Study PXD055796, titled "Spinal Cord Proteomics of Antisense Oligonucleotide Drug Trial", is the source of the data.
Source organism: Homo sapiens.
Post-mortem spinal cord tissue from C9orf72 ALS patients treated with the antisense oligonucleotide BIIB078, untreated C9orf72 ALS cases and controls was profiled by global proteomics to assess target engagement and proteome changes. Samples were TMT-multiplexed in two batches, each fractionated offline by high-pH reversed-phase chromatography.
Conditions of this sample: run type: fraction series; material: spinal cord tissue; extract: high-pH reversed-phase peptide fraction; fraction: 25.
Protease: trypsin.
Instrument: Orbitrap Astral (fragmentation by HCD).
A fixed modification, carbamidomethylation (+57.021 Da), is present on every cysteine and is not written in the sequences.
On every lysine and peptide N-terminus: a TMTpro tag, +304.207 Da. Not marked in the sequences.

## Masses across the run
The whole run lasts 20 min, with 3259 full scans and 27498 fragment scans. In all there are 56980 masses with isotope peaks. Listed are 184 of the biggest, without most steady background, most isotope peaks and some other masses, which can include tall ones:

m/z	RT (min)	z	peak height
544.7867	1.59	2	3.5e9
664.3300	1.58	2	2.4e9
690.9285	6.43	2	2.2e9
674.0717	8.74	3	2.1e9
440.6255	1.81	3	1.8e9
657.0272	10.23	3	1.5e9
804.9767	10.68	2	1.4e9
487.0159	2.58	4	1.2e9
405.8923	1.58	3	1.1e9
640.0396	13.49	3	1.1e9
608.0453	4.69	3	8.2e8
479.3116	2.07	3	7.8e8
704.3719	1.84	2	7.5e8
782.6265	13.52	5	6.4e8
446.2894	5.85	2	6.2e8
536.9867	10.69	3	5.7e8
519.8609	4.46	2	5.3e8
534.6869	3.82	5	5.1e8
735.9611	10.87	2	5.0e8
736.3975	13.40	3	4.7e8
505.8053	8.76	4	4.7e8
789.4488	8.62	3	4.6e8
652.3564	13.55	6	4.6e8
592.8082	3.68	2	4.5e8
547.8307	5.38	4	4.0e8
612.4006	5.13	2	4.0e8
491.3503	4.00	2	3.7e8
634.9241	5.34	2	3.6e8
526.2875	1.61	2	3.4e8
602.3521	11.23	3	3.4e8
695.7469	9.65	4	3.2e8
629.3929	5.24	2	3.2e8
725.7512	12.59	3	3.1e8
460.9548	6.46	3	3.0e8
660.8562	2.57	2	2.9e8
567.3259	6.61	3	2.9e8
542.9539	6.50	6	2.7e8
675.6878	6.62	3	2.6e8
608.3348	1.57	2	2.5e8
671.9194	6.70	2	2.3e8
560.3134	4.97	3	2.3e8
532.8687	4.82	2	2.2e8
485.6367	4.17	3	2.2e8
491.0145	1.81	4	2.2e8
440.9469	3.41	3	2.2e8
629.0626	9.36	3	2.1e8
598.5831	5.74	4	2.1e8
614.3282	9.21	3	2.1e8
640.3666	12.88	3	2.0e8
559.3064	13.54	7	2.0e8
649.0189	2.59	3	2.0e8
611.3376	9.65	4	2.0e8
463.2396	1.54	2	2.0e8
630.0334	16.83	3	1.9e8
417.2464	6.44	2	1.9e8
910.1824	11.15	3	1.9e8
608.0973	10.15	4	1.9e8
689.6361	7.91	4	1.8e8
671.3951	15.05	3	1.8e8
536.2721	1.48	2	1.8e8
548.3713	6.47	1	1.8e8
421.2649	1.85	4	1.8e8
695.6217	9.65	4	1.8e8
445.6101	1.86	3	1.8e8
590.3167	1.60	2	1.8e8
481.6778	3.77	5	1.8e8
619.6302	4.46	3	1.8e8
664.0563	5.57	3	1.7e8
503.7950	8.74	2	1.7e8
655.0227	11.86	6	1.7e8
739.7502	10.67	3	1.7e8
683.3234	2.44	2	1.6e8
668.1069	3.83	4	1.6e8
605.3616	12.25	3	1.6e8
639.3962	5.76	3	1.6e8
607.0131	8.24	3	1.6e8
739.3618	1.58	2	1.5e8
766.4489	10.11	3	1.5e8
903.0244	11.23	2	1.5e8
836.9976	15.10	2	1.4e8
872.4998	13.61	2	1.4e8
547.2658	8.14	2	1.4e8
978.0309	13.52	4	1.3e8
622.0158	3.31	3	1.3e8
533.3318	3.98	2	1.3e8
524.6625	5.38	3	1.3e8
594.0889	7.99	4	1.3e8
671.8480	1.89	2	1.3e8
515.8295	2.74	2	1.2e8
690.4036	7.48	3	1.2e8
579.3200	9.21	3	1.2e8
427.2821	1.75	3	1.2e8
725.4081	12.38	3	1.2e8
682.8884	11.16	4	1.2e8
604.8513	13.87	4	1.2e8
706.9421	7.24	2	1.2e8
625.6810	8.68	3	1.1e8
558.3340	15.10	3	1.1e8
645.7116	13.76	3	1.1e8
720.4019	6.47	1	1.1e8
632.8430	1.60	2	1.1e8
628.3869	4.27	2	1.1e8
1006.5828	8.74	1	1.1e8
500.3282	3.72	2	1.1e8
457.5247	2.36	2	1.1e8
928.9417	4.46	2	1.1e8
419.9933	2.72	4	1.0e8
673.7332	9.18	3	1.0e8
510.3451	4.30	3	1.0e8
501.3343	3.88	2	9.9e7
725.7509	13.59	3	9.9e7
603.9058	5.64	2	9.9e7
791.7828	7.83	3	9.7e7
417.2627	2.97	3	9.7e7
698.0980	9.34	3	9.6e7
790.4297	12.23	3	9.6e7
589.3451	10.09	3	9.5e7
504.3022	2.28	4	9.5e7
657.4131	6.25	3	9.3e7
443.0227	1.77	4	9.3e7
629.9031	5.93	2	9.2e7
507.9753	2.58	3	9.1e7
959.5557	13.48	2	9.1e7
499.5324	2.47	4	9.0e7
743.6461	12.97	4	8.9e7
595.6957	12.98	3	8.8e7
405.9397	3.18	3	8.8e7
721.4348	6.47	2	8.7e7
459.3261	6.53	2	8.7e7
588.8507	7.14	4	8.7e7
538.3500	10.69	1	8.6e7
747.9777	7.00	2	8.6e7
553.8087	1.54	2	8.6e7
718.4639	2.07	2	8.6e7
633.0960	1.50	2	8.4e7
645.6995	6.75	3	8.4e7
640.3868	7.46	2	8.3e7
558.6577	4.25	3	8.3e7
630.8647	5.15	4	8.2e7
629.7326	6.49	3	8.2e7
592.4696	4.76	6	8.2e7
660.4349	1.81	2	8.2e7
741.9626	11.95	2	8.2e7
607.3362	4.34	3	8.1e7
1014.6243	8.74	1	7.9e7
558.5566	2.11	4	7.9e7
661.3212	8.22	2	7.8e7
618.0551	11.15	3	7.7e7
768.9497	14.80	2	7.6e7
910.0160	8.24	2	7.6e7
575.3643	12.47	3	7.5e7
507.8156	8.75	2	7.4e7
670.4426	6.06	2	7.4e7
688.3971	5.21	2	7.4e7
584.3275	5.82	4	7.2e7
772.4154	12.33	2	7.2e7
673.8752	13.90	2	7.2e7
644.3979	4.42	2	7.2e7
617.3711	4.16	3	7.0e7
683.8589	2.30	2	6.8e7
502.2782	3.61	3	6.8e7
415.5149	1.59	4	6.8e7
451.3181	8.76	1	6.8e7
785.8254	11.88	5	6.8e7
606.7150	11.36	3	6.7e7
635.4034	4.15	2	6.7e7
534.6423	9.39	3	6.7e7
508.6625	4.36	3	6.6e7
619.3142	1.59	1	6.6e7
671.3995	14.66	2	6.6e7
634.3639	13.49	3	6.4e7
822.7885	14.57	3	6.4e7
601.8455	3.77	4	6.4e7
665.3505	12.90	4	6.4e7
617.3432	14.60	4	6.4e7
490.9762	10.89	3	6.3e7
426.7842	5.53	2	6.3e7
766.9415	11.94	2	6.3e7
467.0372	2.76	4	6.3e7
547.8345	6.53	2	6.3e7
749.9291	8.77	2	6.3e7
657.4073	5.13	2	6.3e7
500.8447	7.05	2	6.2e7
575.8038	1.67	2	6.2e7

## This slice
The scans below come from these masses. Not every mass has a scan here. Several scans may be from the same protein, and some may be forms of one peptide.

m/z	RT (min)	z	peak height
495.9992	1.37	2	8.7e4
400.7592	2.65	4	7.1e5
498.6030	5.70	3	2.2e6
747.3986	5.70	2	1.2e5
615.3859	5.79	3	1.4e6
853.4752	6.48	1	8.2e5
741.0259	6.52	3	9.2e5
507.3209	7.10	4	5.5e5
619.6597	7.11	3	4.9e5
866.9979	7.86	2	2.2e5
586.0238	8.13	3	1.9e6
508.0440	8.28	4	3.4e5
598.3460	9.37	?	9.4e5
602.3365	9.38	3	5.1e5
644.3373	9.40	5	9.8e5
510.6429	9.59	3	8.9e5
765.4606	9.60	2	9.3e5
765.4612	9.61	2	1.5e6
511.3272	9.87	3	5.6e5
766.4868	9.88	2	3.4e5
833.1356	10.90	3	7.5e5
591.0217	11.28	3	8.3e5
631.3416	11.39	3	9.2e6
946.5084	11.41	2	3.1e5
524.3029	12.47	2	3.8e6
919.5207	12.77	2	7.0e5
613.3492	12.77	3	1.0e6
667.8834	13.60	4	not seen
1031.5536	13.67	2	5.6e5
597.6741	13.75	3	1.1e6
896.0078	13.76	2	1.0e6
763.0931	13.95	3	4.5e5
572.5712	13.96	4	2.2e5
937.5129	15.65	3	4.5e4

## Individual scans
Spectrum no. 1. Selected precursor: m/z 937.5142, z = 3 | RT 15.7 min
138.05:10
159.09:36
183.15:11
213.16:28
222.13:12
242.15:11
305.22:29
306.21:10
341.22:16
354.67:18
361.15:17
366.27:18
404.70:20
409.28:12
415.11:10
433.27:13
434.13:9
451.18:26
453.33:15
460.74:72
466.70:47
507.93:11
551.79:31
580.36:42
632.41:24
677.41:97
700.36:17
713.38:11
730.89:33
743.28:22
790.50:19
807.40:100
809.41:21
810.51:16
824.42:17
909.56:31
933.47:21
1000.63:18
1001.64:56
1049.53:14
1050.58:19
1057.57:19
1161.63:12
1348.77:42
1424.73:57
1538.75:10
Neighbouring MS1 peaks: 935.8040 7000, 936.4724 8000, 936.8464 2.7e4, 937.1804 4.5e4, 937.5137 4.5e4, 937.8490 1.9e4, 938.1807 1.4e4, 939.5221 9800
Match: QCDVLQLLWTSCPILPEK as its M+2 isotope
Probability: 90%
Protein: Sacsin (SACS, Q9NZJ4)
Peaks accounted for:
Imm-W	159.09
tag ion	305.22
int. VLQ	341.22
b1	433.27
y2	580.36
y3	677.41
y4	790.50
b4	807.40
y6	1000.63
y6 13C	1001.64
b7	1161.63

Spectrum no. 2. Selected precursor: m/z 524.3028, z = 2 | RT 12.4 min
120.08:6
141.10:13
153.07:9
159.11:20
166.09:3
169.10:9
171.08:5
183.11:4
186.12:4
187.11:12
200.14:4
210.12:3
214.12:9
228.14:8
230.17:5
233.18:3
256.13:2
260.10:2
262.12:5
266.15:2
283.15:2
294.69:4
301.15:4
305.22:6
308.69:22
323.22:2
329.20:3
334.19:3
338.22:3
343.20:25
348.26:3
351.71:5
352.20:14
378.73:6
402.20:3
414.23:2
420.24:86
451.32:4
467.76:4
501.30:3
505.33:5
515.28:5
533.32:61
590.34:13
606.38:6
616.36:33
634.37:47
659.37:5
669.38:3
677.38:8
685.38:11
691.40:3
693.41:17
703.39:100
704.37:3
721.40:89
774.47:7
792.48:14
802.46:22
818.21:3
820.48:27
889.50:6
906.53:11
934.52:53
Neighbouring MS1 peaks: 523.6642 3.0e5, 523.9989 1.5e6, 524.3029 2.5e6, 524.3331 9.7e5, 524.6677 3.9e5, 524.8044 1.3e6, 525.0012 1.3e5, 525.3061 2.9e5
Match: LDAQSPL
Probability: 60%
Protein: Sperm acrosome developmental regulator (SPACDR, Q8IZ16), if the peptide is right
Peaks accounted for:
tag ion	305.22
a2	505.33
y5	515.28
b2	533.32

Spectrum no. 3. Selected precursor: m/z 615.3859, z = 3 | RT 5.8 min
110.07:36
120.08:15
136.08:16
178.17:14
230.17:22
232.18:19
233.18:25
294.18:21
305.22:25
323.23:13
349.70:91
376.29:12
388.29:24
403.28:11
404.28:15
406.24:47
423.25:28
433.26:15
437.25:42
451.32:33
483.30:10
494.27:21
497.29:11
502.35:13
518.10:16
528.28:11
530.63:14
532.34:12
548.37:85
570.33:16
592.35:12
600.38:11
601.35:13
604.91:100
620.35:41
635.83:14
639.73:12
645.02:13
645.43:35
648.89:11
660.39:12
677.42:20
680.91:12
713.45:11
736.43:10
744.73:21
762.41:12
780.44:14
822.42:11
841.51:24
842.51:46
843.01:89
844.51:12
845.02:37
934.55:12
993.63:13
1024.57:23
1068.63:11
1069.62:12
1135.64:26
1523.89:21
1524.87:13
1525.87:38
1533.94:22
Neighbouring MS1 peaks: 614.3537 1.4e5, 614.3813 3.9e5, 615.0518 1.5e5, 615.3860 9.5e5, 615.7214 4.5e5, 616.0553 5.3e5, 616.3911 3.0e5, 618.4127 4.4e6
Match: VSEMKLPK
Probability: 99%
Protein: Periaxin (PRX, Q9BXM0)
Peaks accounted for:
a1	376.29
b1	404.28
y1	451.32
y2	548.37
b5++	592.35
b3	620.35
b6++	648.89
y6++	677.42

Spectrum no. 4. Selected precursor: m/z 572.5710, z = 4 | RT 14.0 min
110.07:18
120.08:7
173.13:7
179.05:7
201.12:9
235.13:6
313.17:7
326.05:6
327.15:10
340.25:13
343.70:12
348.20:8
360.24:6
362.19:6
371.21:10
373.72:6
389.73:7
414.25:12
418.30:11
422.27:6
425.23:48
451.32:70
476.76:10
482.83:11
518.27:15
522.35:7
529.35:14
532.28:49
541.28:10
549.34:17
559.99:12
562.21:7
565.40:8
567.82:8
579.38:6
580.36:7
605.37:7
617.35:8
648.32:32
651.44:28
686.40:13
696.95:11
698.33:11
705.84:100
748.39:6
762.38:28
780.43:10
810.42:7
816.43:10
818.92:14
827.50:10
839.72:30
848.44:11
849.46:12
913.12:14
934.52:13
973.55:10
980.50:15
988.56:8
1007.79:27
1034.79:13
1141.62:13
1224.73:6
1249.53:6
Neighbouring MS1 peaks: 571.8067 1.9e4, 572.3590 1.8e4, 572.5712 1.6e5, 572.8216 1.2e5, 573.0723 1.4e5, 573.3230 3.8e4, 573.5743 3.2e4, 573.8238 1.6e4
Match: MLHYMTVDDLLSLK
Probability: 99%
Protein: Liprin-beta-1 (PPFIBP1, Q86W92)
Peaks accounted for:
Imm-H	110.07
int. TV-CO	173.13
int. TV	201.12
b3++	343.70
b4++	425.23
y1	451.32
b6-H2O++	532.28
b6++	541.28
b2	549.34
b8++	648.32
y3	651.44
b3	686.40
b9++	705.84
b10++	762.38
b11++	818.92
b4	849.46
b5	980.50

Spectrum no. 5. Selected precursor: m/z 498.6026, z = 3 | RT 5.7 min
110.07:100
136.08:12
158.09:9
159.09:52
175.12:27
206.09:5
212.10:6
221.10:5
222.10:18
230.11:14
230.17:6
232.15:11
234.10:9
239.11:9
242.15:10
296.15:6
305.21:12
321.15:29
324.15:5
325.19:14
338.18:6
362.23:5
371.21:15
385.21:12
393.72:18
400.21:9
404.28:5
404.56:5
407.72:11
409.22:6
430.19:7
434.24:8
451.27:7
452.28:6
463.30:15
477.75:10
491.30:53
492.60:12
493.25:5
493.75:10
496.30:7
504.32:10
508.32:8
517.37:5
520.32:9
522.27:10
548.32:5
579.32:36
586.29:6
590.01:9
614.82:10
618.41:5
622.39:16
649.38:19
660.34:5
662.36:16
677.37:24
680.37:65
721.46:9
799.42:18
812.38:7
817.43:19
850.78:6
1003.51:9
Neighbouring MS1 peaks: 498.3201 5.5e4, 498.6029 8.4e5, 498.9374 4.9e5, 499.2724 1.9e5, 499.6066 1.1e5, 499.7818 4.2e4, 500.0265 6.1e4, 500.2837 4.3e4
Match: WWHTGALYR
Probability: 99%
Protein: Amino acid transporter heavy chain SLC3A2 (SLC3A2, P08195)
Peaks accounted for:
Imm-H	110.07
Imm-Y	136.08
y1-NH3	158.09
Imm-W	159.09
y1	175.12
int. TGA-H2O	212.10
int. HT-H2O	221.10
int. TGA	230.11
int. HT	239.11
int. GAL	242.15
tag ion	305.21
y2-NH3	321.15
y2	338.18
y7-H2O++	400.21
b3++	407.72
y7++	409.22
y3-NH3	434.24
y3	451.27
a1	463.30
b5-H2O++	477.75
b1	491.30
prec-H2O+++	492.60
y8-H2O++	493.25
y8-NH3++	493.75
b6++	522.27
y5	579.32
a2	649.38
b8++	660.34
y6-H2O	662.36
b2	677.37
y6	680.37
y7-H2O	799.42
y7	817.43
y8	1003.51

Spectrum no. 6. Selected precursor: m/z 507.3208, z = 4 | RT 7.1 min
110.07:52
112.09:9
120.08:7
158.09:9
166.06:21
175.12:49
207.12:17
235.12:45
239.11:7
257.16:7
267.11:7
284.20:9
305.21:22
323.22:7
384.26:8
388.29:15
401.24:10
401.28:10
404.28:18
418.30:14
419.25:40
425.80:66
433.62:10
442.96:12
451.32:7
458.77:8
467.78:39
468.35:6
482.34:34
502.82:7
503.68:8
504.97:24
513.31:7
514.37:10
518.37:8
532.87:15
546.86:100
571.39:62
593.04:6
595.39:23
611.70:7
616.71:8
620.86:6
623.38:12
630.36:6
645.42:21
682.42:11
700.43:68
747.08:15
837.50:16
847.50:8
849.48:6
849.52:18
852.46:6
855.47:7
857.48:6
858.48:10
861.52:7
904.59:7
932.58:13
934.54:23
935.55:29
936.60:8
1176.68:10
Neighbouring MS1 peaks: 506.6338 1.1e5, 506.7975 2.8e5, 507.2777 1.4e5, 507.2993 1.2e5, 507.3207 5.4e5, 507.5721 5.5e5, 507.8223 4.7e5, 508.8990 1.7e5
Match: LKLEPHEGLLLR
Probability: 99%
Protein: Amino acid transporter heavy chain SLC3A2 (SLC3A2, P08195)
Peaks accounted for:
Imm-H	110.07
Imm-R-NH3	112.09
y1-NH3	158.09
y1	175.12
int. PH-CO	207.12
int. PH	235.12
int. HE-CO	239.11
int. HE	267.11
int. GLL	284.20
tag ion	305.21
y3-NH3	384.26
y3	401.28
b1	418.30
y7++	419.25
b2++	425.80
b6+++	442.96
y8-H2O++	458.77
y8++	467.78
b3++	482.34
prec-H2O++++	502.82
b8+++	504.97
y4	514.37
b4++	546.86
y5	571.39
b5++	595.39
y6-H2O	682.42
y6	700.43
y7	837.50
b10-NH3++	861.52
y8	934.54
y10	1176.68

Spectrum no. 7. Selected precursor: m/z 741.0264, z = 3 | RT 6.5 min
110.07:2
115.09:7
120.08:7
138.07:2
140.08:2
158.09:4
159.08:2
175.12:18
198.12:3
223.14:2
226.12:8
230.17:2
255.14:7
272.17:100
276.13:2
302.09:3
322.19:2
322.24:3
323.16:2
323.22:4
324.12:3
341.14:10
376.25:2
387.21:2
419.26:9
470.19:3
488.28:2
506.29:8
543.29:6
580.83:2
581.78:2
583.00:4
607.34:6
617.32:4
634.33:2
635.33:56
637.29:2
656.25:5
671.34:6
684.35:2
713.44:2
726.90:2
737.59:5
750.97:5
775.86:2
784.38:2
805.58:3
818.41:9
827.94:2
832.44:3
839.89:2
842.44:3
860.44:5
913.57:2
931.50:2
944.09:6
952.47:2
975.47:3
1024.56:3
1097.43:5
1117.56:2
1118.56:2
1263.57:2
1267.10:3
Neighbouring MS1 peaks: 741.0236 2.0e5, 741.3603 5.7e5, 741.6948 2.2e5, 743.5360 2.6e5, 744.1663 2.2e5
Match: NSEPQDEGELFQGVDPR
Probability: 99%
Protein: Neurosecretory protein VGF (VGF, O15240)
Peaks accounted for:
Imm-F	120.08
y1-NH3	158.09
y1	175.12
int. PQ-CO	198.12
int. PQ	226.12
y2-NH3	255.14
y2	272.17
int. FQ	276.13
int. DEG	302.09
int. PQD	341.14
b1	419.26
int. EPQD	470.19
b2-H2O	488.28
b2	506.29
y5	543.29
a3	607.34
b3-H2O	617.32
b3	635.33
int. PQDEGE	656.25
y6	671.34
y7	818.41
a5	832.44
b5	860.44
y8	931.50
b6	975.47
y10	1117.56
y10 13C	1118.56

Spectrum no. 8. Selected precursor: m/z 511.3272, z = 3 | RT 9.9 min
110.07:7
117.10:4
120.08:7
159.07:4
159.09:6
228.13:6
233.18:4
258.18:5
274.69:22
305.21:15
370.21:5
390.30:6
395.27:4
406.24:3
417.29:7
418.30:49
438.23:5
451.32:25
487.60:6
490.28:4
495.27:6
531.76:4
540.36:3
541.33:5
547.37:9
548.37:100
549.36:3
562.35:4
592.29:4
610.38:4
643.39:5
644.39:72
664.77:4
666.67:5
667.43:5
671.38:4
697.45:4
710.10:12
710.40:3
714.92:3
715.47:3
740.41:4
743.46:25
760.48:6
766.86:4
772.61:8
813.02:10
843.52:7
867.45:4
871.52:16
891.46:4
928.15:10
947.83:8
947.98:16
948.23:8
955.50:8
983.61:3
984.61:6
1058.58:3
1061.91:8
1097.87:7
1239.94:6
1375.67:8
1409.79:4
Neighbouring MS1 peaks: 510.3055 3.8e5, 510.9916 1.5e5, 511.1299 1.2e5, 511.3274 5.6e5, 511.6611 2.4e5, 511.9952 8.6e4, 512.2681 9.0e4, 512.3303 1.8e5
Match: LPEVQLPK
Probability: 99%
Protein: Periaxin (PRX, Q9BXM0)
Peaks accounted for:
int. VQ	228.13
y2++	274.69
tag ion	305.21
a1	390.30
b1	418.30
y1	451.32
y2	548.37
b3	644.39
b4	743.46
a5	843.52
b5	871.52
b6	984.61

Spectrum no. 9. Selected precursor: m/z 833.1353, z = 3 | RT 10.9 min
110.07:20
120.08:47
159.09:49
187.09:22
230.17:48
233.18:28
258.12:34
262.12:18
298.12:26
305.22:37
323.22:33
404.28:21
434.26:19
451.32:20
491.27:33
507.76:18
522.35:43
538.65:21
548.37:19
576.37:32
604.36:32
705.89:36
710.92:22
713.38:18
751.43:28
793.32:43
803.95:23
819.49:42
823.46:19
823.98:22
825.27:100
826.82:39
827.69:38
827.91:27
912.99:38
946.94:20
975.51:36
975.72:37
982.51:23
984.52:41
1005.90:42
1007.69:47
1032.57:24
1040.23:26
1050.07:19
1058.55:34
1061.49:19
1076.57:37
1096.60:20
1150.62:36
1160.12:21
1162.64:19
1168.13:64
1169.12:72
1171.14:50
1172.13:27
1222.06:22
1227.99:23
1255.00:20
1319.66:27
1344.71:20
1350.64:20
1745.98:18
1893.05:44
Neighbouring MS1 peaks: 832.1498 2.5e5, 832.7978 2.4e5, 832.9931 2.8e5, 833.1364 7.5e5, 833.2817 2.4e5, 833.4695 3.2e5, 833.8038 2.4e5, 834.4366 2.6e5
Match: EGIFPAVFVRPCPAEAK as its M+1 isotope
Probability: 99%
Protein: SH3 domain-containing protein 19 (SH3D19, Q5HYK7)
Peaks accounted for:
Imm-F	120.08
tag ion	305.22
b1	434.26
y1	451.32
b2	491.27
y2	522.35
a3	576.37
b3	604.36
b10++	710.92
b4	751.43
y5	819.49
y7-H2O	1058.55
y7	1076.57
y13	1745.98
y14	1893.05

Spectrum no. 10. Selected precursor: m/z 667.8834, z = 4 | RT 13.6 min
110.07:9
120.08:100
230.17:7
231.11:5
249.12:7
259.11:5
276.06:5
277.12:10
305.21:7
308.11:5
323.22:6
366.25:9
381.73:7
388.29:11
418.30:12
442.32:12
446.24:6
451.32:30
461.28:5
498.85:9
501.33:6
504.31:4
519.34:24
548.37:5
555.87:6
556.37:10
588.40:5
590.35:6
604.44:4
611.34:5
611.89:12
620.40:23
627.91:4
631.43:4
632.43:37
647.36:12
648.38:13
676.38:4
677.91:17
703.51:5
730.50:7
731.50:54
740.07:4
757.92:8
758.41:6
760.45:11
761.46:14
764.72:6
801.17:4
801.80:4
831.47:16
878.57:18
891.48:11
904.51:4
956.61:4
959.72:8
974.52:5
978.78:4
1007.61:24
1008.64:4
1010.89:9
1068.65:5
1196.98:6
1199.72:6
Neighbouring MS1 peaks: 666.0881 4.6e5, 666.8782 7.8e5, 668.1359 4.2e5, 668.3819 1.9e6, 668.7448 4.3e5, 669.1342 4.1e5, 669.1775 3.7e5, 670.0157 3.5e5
Match: LTLVFEFCDQDLKK
Probability: 99%
Protein: Cyclin-dependent kinase 5 (CDK5, Q00535)
Peaks accounted for:
Imm-F	120.08
int. FE-CO	249.12
int. FE-H2O	259.11
int. CD	276.06
int. FE	277.12
tag ion	305.21
int. FC	308.11
b1	418.30
y2++	442.32
y1	451.32
y3++	498.85
b2-H2O	501.33
b2	519.34
y4++	556.37
a3	604.44
y5-NH3++	611.89
y5++	620.40
b3	632.43
y6++	677.91
a4	703.51
b4	731.50
y7++	757.92
y8++	831.47
b5	878.57
b6	1007.61

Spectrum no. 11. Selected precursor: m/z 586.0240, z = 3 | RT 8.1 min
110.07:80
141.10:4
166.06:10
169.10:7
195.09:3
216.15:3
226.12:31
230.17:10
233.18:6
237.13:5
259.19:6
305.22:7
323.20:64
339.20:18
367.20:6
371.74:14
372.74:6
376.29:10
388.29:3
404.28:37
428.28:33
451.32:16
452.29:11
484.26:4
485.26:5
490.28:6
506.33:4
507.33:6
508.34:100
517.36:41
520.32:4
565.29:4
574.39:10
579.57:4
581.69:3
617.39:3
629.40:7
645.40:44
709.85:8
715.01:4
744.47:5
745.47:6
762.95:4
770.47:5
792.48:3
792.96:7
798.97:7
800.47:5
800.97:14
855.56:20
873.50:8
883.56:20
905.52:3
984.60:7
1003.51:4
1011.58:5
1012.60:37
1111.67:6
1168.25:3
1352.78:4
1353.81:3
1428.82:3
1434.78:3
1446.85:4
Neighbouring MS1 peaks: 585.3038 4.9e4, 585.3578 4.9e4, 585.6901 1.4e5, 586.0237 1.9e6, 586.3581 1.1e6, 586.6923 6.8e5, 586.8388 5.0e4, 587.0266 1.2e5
Match: VLGD(-h2o)VIEVHGK
Probability: 90%
Protein: Alpha-crystallin B chain (CRYAB, P02511)
Peaks accounted for:
Imm-H	110.07
int. HG	195.09
int. VH	237.13
tag ion	305.22
y3++	323.20
int. LGD(-h2o)V	367.20
y4++	372.74
a1	376.29
b1	404.28
y1	451.32
y2	508.34
b2	517.36
b3	574.39
y3	645.40
y4	744.47
b5	770.47
a6	855.56
y5	873.50
b6	883.56
a7	984.60
b7	1012.60
b8	1111.67
y10	1352.78

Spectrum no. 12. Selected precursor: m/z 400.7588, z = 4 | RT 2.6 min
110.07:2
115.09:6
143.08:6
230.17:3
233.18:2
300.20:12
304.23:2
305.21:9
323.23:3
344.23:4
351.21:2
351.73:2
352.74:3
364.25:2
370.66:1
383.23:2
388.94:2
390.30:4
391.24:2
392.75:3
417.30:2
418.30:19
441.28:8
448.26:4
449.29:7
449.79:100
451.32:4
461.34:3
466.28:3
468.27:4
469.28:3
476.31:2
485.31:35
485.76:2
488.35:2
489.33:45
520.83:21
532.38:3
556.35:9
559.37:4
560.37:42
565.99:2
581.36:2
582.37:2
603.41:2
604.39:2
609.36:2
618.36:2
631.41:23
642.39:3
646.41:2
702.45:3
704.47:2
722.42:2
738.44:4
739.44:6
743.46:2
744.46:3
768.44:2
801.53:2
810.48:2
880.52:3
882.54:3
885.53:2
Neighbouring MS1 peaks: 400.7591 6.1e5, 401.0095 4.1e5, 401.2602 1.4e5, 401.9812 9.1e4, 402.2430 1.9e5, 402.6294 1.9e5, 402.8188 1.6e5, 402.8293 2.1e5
Match: LAAAAPPPRK
Probability: 99%
Protein: Periaxin (PRX, Q9BXM0)
Peaks accounted for:
int. AA-CO	115.09
int. AA	143.08
y5+++	300.20
tag ion	305.21
y3-NH3++	344.23
int. PPR	351.21
y3++	352.74
a1	390.30
y4-NH3++	392.75
b1	418.30
y5-NH3++	441.28
int. PPPR	448.26
y5++	449.79
y1	451.32
a2	461.34
y6++	485.31
b2	489.33
y7++	520.83
a3	532.38
y8++	556.35
b3	560.37
a4	603.41
b4	631.41
b5	702.45
y3	704.47
y4	801.53

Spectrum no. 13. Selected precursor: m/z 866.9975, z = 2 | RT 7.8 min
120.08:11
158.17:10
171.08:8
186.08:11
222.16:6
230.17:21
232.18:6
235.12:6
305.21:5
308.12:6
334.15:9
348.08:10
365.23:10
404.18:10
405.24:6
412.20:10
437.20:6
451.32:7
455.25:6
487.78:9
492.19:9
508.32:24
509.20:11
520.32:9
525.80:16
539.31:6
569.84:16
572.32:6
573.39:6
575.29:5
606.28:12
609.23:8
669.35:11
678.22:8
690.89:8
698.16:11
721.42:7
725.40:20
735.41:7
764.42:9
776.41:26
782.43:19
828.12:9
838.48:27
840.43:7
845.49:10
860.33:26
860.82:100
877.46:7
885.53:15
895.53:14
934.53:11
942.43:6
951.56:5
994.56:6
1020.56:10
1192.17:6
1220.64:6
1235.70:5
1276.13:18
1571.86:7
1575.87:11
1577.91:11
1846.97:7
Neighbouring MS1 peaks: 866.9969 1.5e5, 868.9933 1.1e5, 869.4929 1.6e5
Match: YSNILLNCK
Probability: 99%
Protein: Sacsin (SACS, Q9NZJ4)
Peaks accounted for:
y1	451.32
b3	669.35
y3	725.40
b4-H2O	764.42
b4	782.43
y4	838.48
b5	895.53
y5-NH3	934.53
y5	951.56

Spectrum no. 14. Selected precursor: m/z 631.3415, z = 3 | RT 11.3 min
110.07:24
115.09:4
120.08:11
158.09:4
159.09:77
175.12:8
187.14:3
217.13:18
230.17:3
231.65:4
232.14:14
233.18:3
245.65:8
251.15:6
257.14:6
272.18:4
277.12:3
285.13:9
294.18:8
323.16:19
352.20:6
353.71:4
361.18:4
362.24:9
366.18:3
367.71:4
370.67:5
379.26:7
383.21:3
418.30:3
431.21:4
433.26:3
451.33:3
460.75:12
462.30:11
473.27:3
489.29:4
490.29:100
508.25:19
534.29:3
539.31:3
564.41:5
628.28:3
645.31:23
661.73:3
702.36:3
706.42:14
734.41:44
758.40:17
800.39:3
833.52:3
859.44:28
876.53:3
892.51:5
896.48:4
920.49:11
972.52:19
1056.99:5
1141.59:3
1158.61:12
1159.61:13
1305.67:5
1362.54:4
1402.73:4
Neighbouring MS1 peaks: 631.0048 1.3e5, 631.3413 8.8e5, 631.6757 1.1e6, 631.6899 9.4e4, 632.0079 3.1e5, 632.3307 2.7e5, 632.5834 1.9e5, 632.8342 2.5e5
Match: GQPFWLTLHFEGR
Probability: 99%
Protein: Protein-glutamine gamma-glutamyltransferase 2 (TGM2, P21980)
Peaks accounted for:
Imm-H	110.07
Imm-F	120.08
y1-NH3	158.09
Imm-W	159.09
y1	175.12
y2	232.14
int. LH	251.15
int. HF-CO	257.14
int. FE	277.12
int. HF	285.13
y5++	323.16
int. TLH	352.20
y3	361.18
b1	362.24
int. PFW	431.21
a2	462.30
b2-NH3	473.27
b2	490.29
y4	508.25
y5-NH3	628.28
y5	645.31
a4	706.42
b4	734.41
y6	758.40
y7	859.44
b5	920.49
y8	972.52
y9-NH3	1141.59
y9	1158.61
y9 13C	1159.61
y10	1305.67
y11	1402.73

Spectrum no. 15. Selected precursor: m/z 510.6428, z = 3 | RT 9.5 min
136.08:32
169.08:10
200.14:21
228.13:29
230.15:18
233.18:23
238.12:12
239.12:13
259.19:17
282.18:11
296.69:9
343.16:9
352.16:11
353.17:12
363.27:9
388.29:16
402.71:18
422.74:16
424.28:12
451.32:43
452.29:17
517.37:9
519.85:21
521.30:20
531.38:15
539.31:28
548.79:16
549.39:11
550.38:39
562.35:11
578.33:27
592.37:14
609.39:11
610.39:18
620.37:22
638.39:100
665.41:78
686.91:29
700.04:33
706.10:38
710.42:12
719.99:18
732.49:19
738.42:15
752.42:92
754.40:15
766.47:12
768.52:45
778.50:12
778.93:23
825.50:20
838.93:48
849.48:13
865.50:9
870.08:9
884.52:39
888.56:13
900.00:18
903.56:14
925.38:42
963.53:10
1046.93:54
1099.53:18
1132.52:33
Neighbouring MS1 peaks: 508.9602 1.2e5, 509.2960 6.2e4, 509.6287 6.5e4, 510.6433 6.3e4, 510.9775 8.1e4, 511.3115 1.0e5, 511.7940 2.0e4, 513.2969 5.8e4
Match: FSVNLDVK
Probability: 99%
Protein: Alpha-crystallin B chain (CRYAB, P02511)
Peaks accounted for:
int. NLD	343.16
a1	424.28
y1	451.32
b1	452.29
b2-H2O	521.30
b2	539.31
y2	550.38
a3	610.39
b3-H2O	620.37
b3	638.39
y3	665.41
b4	752.42
y4	778.50
b5	865.50

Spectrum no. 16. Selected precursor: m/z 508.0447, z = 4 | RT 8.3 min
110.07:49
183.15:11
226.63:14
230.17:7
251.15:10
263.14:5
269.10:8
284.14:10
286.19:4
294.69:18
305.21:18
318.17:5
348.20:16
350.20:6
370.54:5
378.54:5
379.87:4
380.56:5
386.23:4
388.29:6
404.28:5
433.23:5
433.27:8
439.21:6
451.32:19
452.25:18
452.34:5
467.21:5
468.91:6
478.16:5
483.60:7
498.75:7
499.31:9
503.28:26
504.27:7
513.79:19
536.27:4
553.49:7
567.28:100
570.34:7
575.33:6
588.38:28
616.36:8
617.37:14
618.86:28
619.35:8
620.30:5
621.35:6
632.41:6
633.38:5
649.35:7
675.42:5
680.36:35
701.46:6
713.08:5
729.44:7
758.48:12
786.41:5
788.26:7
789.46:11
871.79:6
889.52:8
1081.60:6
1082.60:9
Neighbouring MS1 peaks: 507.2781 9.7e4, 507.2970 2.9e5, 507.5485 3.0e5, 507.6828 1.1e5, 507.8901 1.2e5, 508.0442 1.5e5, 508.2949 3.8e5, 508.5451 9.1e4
Match: M(ox)DLLPLHMGLHK
Probability: 99%
Protein: Protein-glutamine gamma-glutamyltransferase 2 (TGM2, P21980)
Peaks accounted for:
Imm-H	110.07
int. LH	251.15
int. HM	269.10
y2++	294.69
tag ion	305.21
int. PLH	348.20
y7+++	380.56
int. LHMG	439.21
y1	451.32
b1	452.25
b2-CH4SO	503.28
y6++	513.79
b2	567.28
y7++	570.34
y2	588.38
b3-CH4SO	616.36
y8++	618.86
int. PLHMGL	649.35
b3	680.36
y3	701.46
b4-CH4SO	729.44
y4	758.48
y11++	789.46
y5	889.52

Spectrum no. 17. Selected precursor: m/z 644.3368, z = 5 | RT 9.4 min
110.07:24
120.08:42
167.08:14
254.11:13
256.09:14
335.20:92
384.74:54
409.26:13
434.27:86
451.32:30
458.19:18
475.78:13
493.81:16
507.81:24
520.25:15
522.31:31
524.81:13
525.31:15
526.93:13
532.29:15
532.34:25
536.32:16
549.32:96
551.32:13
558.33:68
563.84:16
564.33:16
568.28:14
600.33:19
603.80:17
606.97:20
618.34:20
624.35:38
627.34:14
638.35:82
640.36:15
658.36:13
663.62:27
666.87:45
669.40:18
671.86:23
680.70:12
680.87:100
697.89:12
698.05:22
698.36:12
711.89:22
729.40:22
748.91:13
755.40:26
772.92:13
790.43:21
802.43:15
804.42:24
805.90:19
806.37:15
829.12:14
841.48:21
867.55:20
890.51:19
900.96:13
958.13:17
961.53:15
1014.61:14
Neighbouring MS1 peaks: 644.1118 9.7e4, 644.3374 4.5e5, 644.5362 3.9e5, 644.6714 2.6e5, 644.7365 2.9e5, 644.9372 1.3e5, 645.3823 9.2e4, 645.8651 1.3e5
Match: AATLRPETMFGQTNCWVRPDMK
Probability: 99%
Protein: Leucine--tRNA ligase, cytoplasmic (LARS1, Q9P2J5)
Peaks accounted for:
Imm-F	120.08
b5++	409.26
y1	451.32
y5++	475.78
b7++	522.31
y6++	525.31
b8-H2O++	563.84
y7++	618.34
b9++	638.35
y8++	698.36
b10++	711.89
b12++	804.42
y10++	805.90

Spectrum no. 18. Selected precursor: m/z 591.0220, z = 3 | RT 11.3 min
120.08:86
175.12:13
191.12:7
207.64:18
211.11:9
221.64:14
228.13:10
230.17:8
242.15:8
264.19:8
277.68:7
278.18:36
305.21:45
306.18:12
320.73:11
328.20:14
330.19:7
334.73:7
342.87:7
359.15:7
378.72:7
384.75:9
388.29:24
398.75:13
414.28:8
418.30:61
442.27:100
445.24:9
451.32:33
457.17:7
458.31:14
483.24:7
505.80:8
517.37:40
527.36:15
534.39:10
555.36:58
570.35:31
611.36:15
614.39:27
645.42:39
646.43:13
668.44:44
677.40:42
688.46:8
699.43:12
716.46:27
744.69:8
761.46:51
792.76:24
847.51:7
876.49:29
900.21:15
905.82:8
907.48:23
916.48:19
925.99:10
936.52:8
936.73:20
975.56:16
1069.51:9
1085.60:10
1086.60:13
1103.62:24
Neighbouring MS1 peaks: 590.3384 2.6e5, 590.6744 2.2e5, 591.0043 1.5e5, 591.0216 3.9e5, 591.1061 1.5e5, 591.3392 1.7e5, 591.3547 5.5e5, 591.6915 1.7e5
Match: HLIQVDFGVLAVR
Probability: 99%
Protein: E3 ubiquitin-protein ligase RNF213 (RNF213, Q63HN8)
Peaks accounted for:
Imm-F	120.08
y1	175.12
b1++	221.64
int. QV	228.13
int. IQ	242.15
b2++	278.18
tag ion	305.21
y3-NH3	328.20
b3++	334.73
b4++	398.75
a1	414.28
b1	442.27
y4	458.31
b6++	505.80
a2	527.36
b2	555.36
y6	614.39
b3	668.44
y7	761.46
y8	876.49
y9	975.56
y10-H2O	1085.60
y10-NH3	1086.60
y10	1103.62

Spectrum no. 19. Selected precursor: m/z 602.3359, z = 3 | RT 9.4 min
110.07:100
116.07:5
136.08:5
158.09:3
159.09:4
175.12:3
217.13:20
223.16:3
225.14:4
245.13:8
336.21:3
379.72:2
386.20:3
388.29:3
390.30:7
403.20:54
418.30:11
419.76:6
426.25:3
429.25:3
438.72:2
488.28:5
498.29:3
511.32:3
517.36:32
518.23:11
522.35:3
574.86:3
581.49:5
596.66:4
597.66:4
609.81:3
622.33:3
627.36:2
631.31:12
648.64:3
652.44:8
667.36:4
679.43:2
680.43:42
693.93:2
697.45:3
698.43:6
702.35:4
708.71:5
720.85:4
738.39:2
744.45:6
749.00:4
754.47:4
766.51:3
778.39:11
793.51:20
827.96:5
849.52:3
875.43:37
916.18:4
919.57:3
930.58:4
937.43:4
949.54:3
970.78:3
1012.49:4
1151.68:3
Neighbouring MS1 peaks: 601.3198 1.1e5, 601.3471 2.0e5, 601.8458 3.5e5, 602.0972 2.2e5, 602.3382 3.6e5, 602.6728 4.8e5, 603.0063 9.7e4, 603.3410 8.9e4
Match: LVYIHPFIDGNGR
Probability: 99%
Protein: Protein adenylyltransferase FICD (FICD, Q9BVA6)
Peaks accounted for:
Imm-H	110.07
Imm-Y	136.08
y1-NH3	158.09
y1	175.12
int. PF-CO	217.13
int. PF	245.13
a1	390.30
y4	403.20
b1	418.30
b2	517.36
y5	518.23
prec-NH3+++	596.66
y6	631.31
a3	652.44
b3	680.43
y7	778.39
b4	793.51
y8	875.43
b5	930.58
y9	1012.49

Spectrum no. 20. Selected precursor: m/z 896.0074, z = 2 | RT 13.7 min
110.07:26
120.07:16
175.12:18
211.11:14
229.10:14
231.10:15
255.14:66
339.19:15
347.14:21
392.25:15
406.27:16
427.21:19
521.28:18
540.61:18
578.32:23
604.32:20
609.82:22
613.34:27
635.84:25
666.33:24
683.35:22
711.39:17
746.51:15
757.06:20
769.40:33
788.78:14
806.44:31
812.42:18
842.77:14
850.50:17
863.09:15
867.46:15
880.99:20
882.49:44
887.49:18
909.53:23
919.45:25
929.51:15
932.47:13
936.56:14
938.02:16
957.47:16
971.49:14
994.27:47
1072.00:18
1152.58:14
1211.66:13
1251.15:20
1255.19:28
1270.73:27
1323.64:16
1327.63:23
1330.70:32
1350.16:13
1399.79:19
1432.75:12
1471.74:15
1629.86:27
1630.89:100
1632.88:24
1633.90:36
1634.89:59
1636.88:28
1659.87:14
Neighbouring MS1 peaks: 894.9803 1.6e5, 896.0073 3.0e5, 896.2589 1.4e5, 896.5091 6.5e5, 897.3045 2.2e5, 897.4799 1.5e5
Match: SETFLLLQPWPR
Probability: 99%
Protein: Transmembrane protein 132A (TMEM132A, Q24JP5)
Peaks accounted for:
y1	175.12
y2-NH3	255.14
b1	392.25
b2	521.28
b3-H2O	604.32
y5-NH3	666.33
y5	683.35
b4	769.40
b5	882.49
prec-NH3++	887.49
y7	909.53
y10	1270.73
y11	1399.79

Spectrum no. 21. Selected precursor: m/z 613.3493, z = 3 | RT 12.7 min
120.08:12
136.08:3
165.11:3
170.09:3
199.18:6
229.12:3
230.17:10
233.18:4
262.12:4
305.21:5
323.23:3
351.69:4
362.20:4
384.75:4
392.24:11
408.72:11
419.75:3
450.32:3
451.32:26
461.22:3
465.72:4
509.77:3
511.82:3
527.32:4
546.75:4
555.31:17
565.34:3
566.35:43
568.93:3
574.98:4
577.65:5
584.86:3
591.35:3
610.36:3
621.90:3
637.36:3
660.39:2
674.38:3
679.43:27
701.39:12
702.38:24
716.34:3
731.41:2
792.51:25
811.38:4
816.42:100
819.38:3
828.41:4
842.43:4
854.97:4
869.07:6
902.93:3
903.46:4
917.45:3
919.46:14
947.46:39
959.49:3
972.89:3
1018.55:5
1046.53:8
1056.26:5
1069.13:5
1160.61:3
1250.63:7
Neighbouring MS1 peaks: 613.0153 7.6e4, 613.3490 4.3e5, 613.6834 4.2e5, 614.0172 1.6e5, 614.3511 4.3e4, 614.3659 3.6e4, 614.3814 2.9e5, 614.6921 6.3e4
Match: SYFNMVLIDK
Probability: 99%
Protein: Sushi repeat-containing protein SRPX2 (SRPX2, O60687)
Peaks accounted for:
Imm-F	120.08
Imm-Y	136.08
int. ID	229.12
int. FN	262.12
tag ion	305.21
b1	392.24
y1	451.32
a2	527.32
b2	555.31
y2	566.35
a3	674.38
y3	679.43
b3	702.38
y4	792.51
b4	816.42
a5	919.46
b5	947.46
b6	1046.53

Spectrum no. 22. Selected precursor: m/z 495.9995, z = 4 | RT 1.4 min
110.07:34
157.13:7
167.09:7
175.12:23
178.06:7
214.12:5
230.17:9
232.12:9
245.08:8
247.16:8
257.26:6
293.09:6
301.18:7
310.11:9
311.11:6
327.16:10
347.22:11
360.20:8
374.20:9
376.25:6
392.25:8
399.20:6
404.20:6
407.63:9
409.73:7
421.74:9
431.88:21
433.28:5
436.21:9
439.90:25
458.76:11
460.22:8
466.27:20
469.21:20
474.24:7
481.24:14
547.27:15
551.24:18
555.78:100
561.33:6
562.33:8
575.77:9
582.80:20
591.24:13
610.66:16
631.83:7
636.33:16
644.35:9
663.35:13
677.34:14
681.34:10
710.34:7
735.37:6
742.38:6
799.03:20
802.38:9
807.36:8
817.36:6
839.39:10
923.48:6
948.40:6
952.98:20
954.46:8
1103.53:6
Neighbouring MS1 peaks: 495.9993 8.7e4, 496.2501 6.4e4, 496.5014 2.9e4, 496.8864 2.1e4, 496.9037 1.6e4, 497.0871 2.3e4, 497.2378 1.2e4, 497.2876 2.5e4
Match: none found

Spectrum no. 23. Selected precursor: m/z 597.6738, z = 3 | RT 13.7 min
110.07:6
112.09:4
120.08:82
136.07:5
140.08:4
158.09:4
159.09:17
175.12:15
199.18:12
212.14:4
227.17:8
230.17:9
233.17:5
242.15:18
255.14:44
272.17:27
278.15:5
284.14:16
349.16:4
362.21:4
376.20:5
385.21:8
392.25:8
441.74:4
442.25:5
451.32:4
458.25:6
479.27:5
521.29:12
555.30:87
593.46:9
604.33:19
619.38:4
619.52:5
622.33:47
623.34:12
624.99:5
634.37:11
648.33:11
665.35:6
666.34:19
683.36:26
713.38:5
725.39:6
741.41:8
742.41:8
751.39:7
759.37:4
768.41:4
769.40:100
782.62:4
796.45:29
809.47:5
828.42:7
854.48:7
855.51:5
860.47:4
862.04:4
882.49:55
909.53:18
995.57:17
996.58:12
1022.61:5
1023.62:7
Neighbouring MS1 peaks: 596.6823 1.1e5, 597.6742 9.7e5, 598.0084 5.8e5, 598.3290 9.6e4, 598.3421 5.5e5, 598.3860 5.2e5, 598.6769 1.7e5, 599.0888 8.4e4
Same neutral mass as scan 20, in a different charge state and at about the same time. The peaks in common include scan 20's b1, b2, b4, b5, y1, y5 and y7.
Match: SETFLLLQPWPR
Probability: 99%
Protein: Transmembrane protein 132A (TMEM132A, Q24JP5)
Peaks accounted for:
Imm-R-NH3	112.09
Imm-F	120.08
y1-NH3	158.09
Imm-W	159.09
y1	175.12
int. LL-CO	199.18
int. LL	227.17
int. LQ	242.15
y2-NH3	255.14
y2	272.17
y4++	278.15
int. PW	284.14
int. TFL	362.21
b1	392.25
y3	458.25
b2	521.29
y4	555.30
b3-H2O	604.33
b3	622.33
y5-NH3	666.34
y5	683.36
a4	741.41
b4-H2O	751.39
b4	769.40
y6	796.45
b5	882.49
y7	909.53
b6	995.57
y8	1022.61

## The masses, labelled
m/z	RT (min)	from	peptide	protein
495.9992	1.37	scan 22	unassigned	-
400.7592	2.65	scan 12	LAAAAPPPRK	PRX
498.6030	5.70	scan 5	WWHTGALYR	SLC3A2
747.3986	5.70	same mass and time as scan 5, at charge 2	WWHTGALYR	SLC3A2
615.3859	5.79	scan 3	VSEMKLPK	PRX
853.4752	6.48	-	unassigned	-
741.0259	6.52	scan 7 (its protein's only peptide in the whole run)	NSEPQDEGELFQGVDPR	VGF (rests on one peptide)
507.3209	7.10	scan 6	LKLEPHEGLLLR	SLC3A2
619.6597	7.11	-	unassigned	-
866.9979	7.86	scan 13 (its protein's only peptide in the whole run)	YSNILLNCK	SACS (rests on one peptide)
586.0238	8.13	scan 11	VLGD(-h2o)VIEVHGK	CRYAB
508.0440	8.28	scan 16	M(ox)DLLPLHMGLHK	TGM2
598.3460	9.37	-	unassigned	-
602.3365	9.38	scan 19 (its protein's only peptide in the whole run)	LVYIHPFIDGNGR	FICD (rests on one peptide)
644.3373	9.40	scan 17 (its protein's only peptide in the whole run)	AATLRPETMFGQTNCWVRPDMK	LARS1 (rests on one peptide)
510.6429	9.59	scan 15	FSVNLDVK	CRYAB
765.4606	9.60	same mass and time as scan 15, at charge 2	FSVNLDVK	CRYAB
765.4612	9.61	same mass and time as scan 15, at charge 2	FSVNLDVK	CRYAB
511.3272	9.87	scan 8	LPEVQLPK	PRX
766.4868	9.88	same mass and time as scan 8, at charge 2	LPEVQLPK	PRX
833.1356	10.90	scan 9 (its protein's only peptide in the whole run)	EGIFPAVFVRPCPAEAK as its M+1 isotope	SH3D19 (rests on one peptide)
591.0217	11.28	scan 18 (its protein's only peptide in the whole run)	HLIQVDFGVLAVR	RNF213 (rests on one peptide)
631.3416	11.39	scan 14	GQPFWLTLHFEGR	TGM2
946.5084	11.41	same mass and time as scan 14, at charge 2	GQPFWLTLHFEGR	TGM2
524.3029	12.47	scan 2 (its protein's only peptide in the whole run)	LDAQSPL (uncertain)	SPACDR, if the peptide is right (rests on one peptide)
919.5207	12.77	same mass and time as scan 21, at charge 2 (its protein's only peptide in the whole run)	SYFNMVLIDK	SRPX2 (rests on one peptide)
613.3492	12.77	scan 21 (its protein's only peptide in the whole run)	SYFNMVLIDK	SRPX2 (rests on one peptide)
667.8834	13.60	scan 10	LTLVFEFCDQDLKK	CDK5
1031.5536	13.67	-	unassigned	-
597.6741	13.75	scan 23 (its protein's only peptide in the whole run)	SETFLLLQPWPR	TMEM132A (rests on one peptide)
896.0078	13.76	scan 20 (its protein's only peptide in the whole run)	SETFLLLQPWPR	TMEM132A (rests on one peptide)
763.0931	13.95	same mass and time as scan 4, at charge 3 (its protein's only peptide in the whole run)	MLHYMTVDDLLSLK	PPFIBP1 (rests on one peptide)
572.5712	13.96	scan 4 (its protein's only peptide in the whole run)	MLHYMTVDDLLSLK	PPFIBP1 (rests on one peptide)
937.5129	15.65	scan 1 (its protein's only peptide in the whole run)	QCDVLQLLWTSCPILPEK as its M+2 isotope	SACS (rests on one peptide)

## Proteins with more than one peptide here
- Scans 1 and 13: 2 peptides of Sacsin (SACS, Q9NZJ4). These scans cover residues 3196-3204 and 3693-3710 of its 4579 residues.
- Scans 3, 8 and 12: 3 peptides of Periaxin (PRX, Q9BXM0). These scans cover residues 207-216, 473-480 and 543-550 of its 1461 residues.
- Scans 5 and 6: 2 peptides of Amino acid transporter heavy chain SLC3A2 (SLC3A2, P08195). These scans cover residues 218-226 and 614-625 of its 630 residues.
- Scans 11 and 15: 2 peptides of Alpha-crystallin B chain (CRYAB, P02511). These scans cover residues 75-82 and 93-103 of its 175 residues.
- Scans 14 and 16: 2 peptides of Protein-glutamine gamma-glutamyltransferase 2 (TGM2, P21980). These scans cover residues 36-48 and 652-663 of its 687 residues.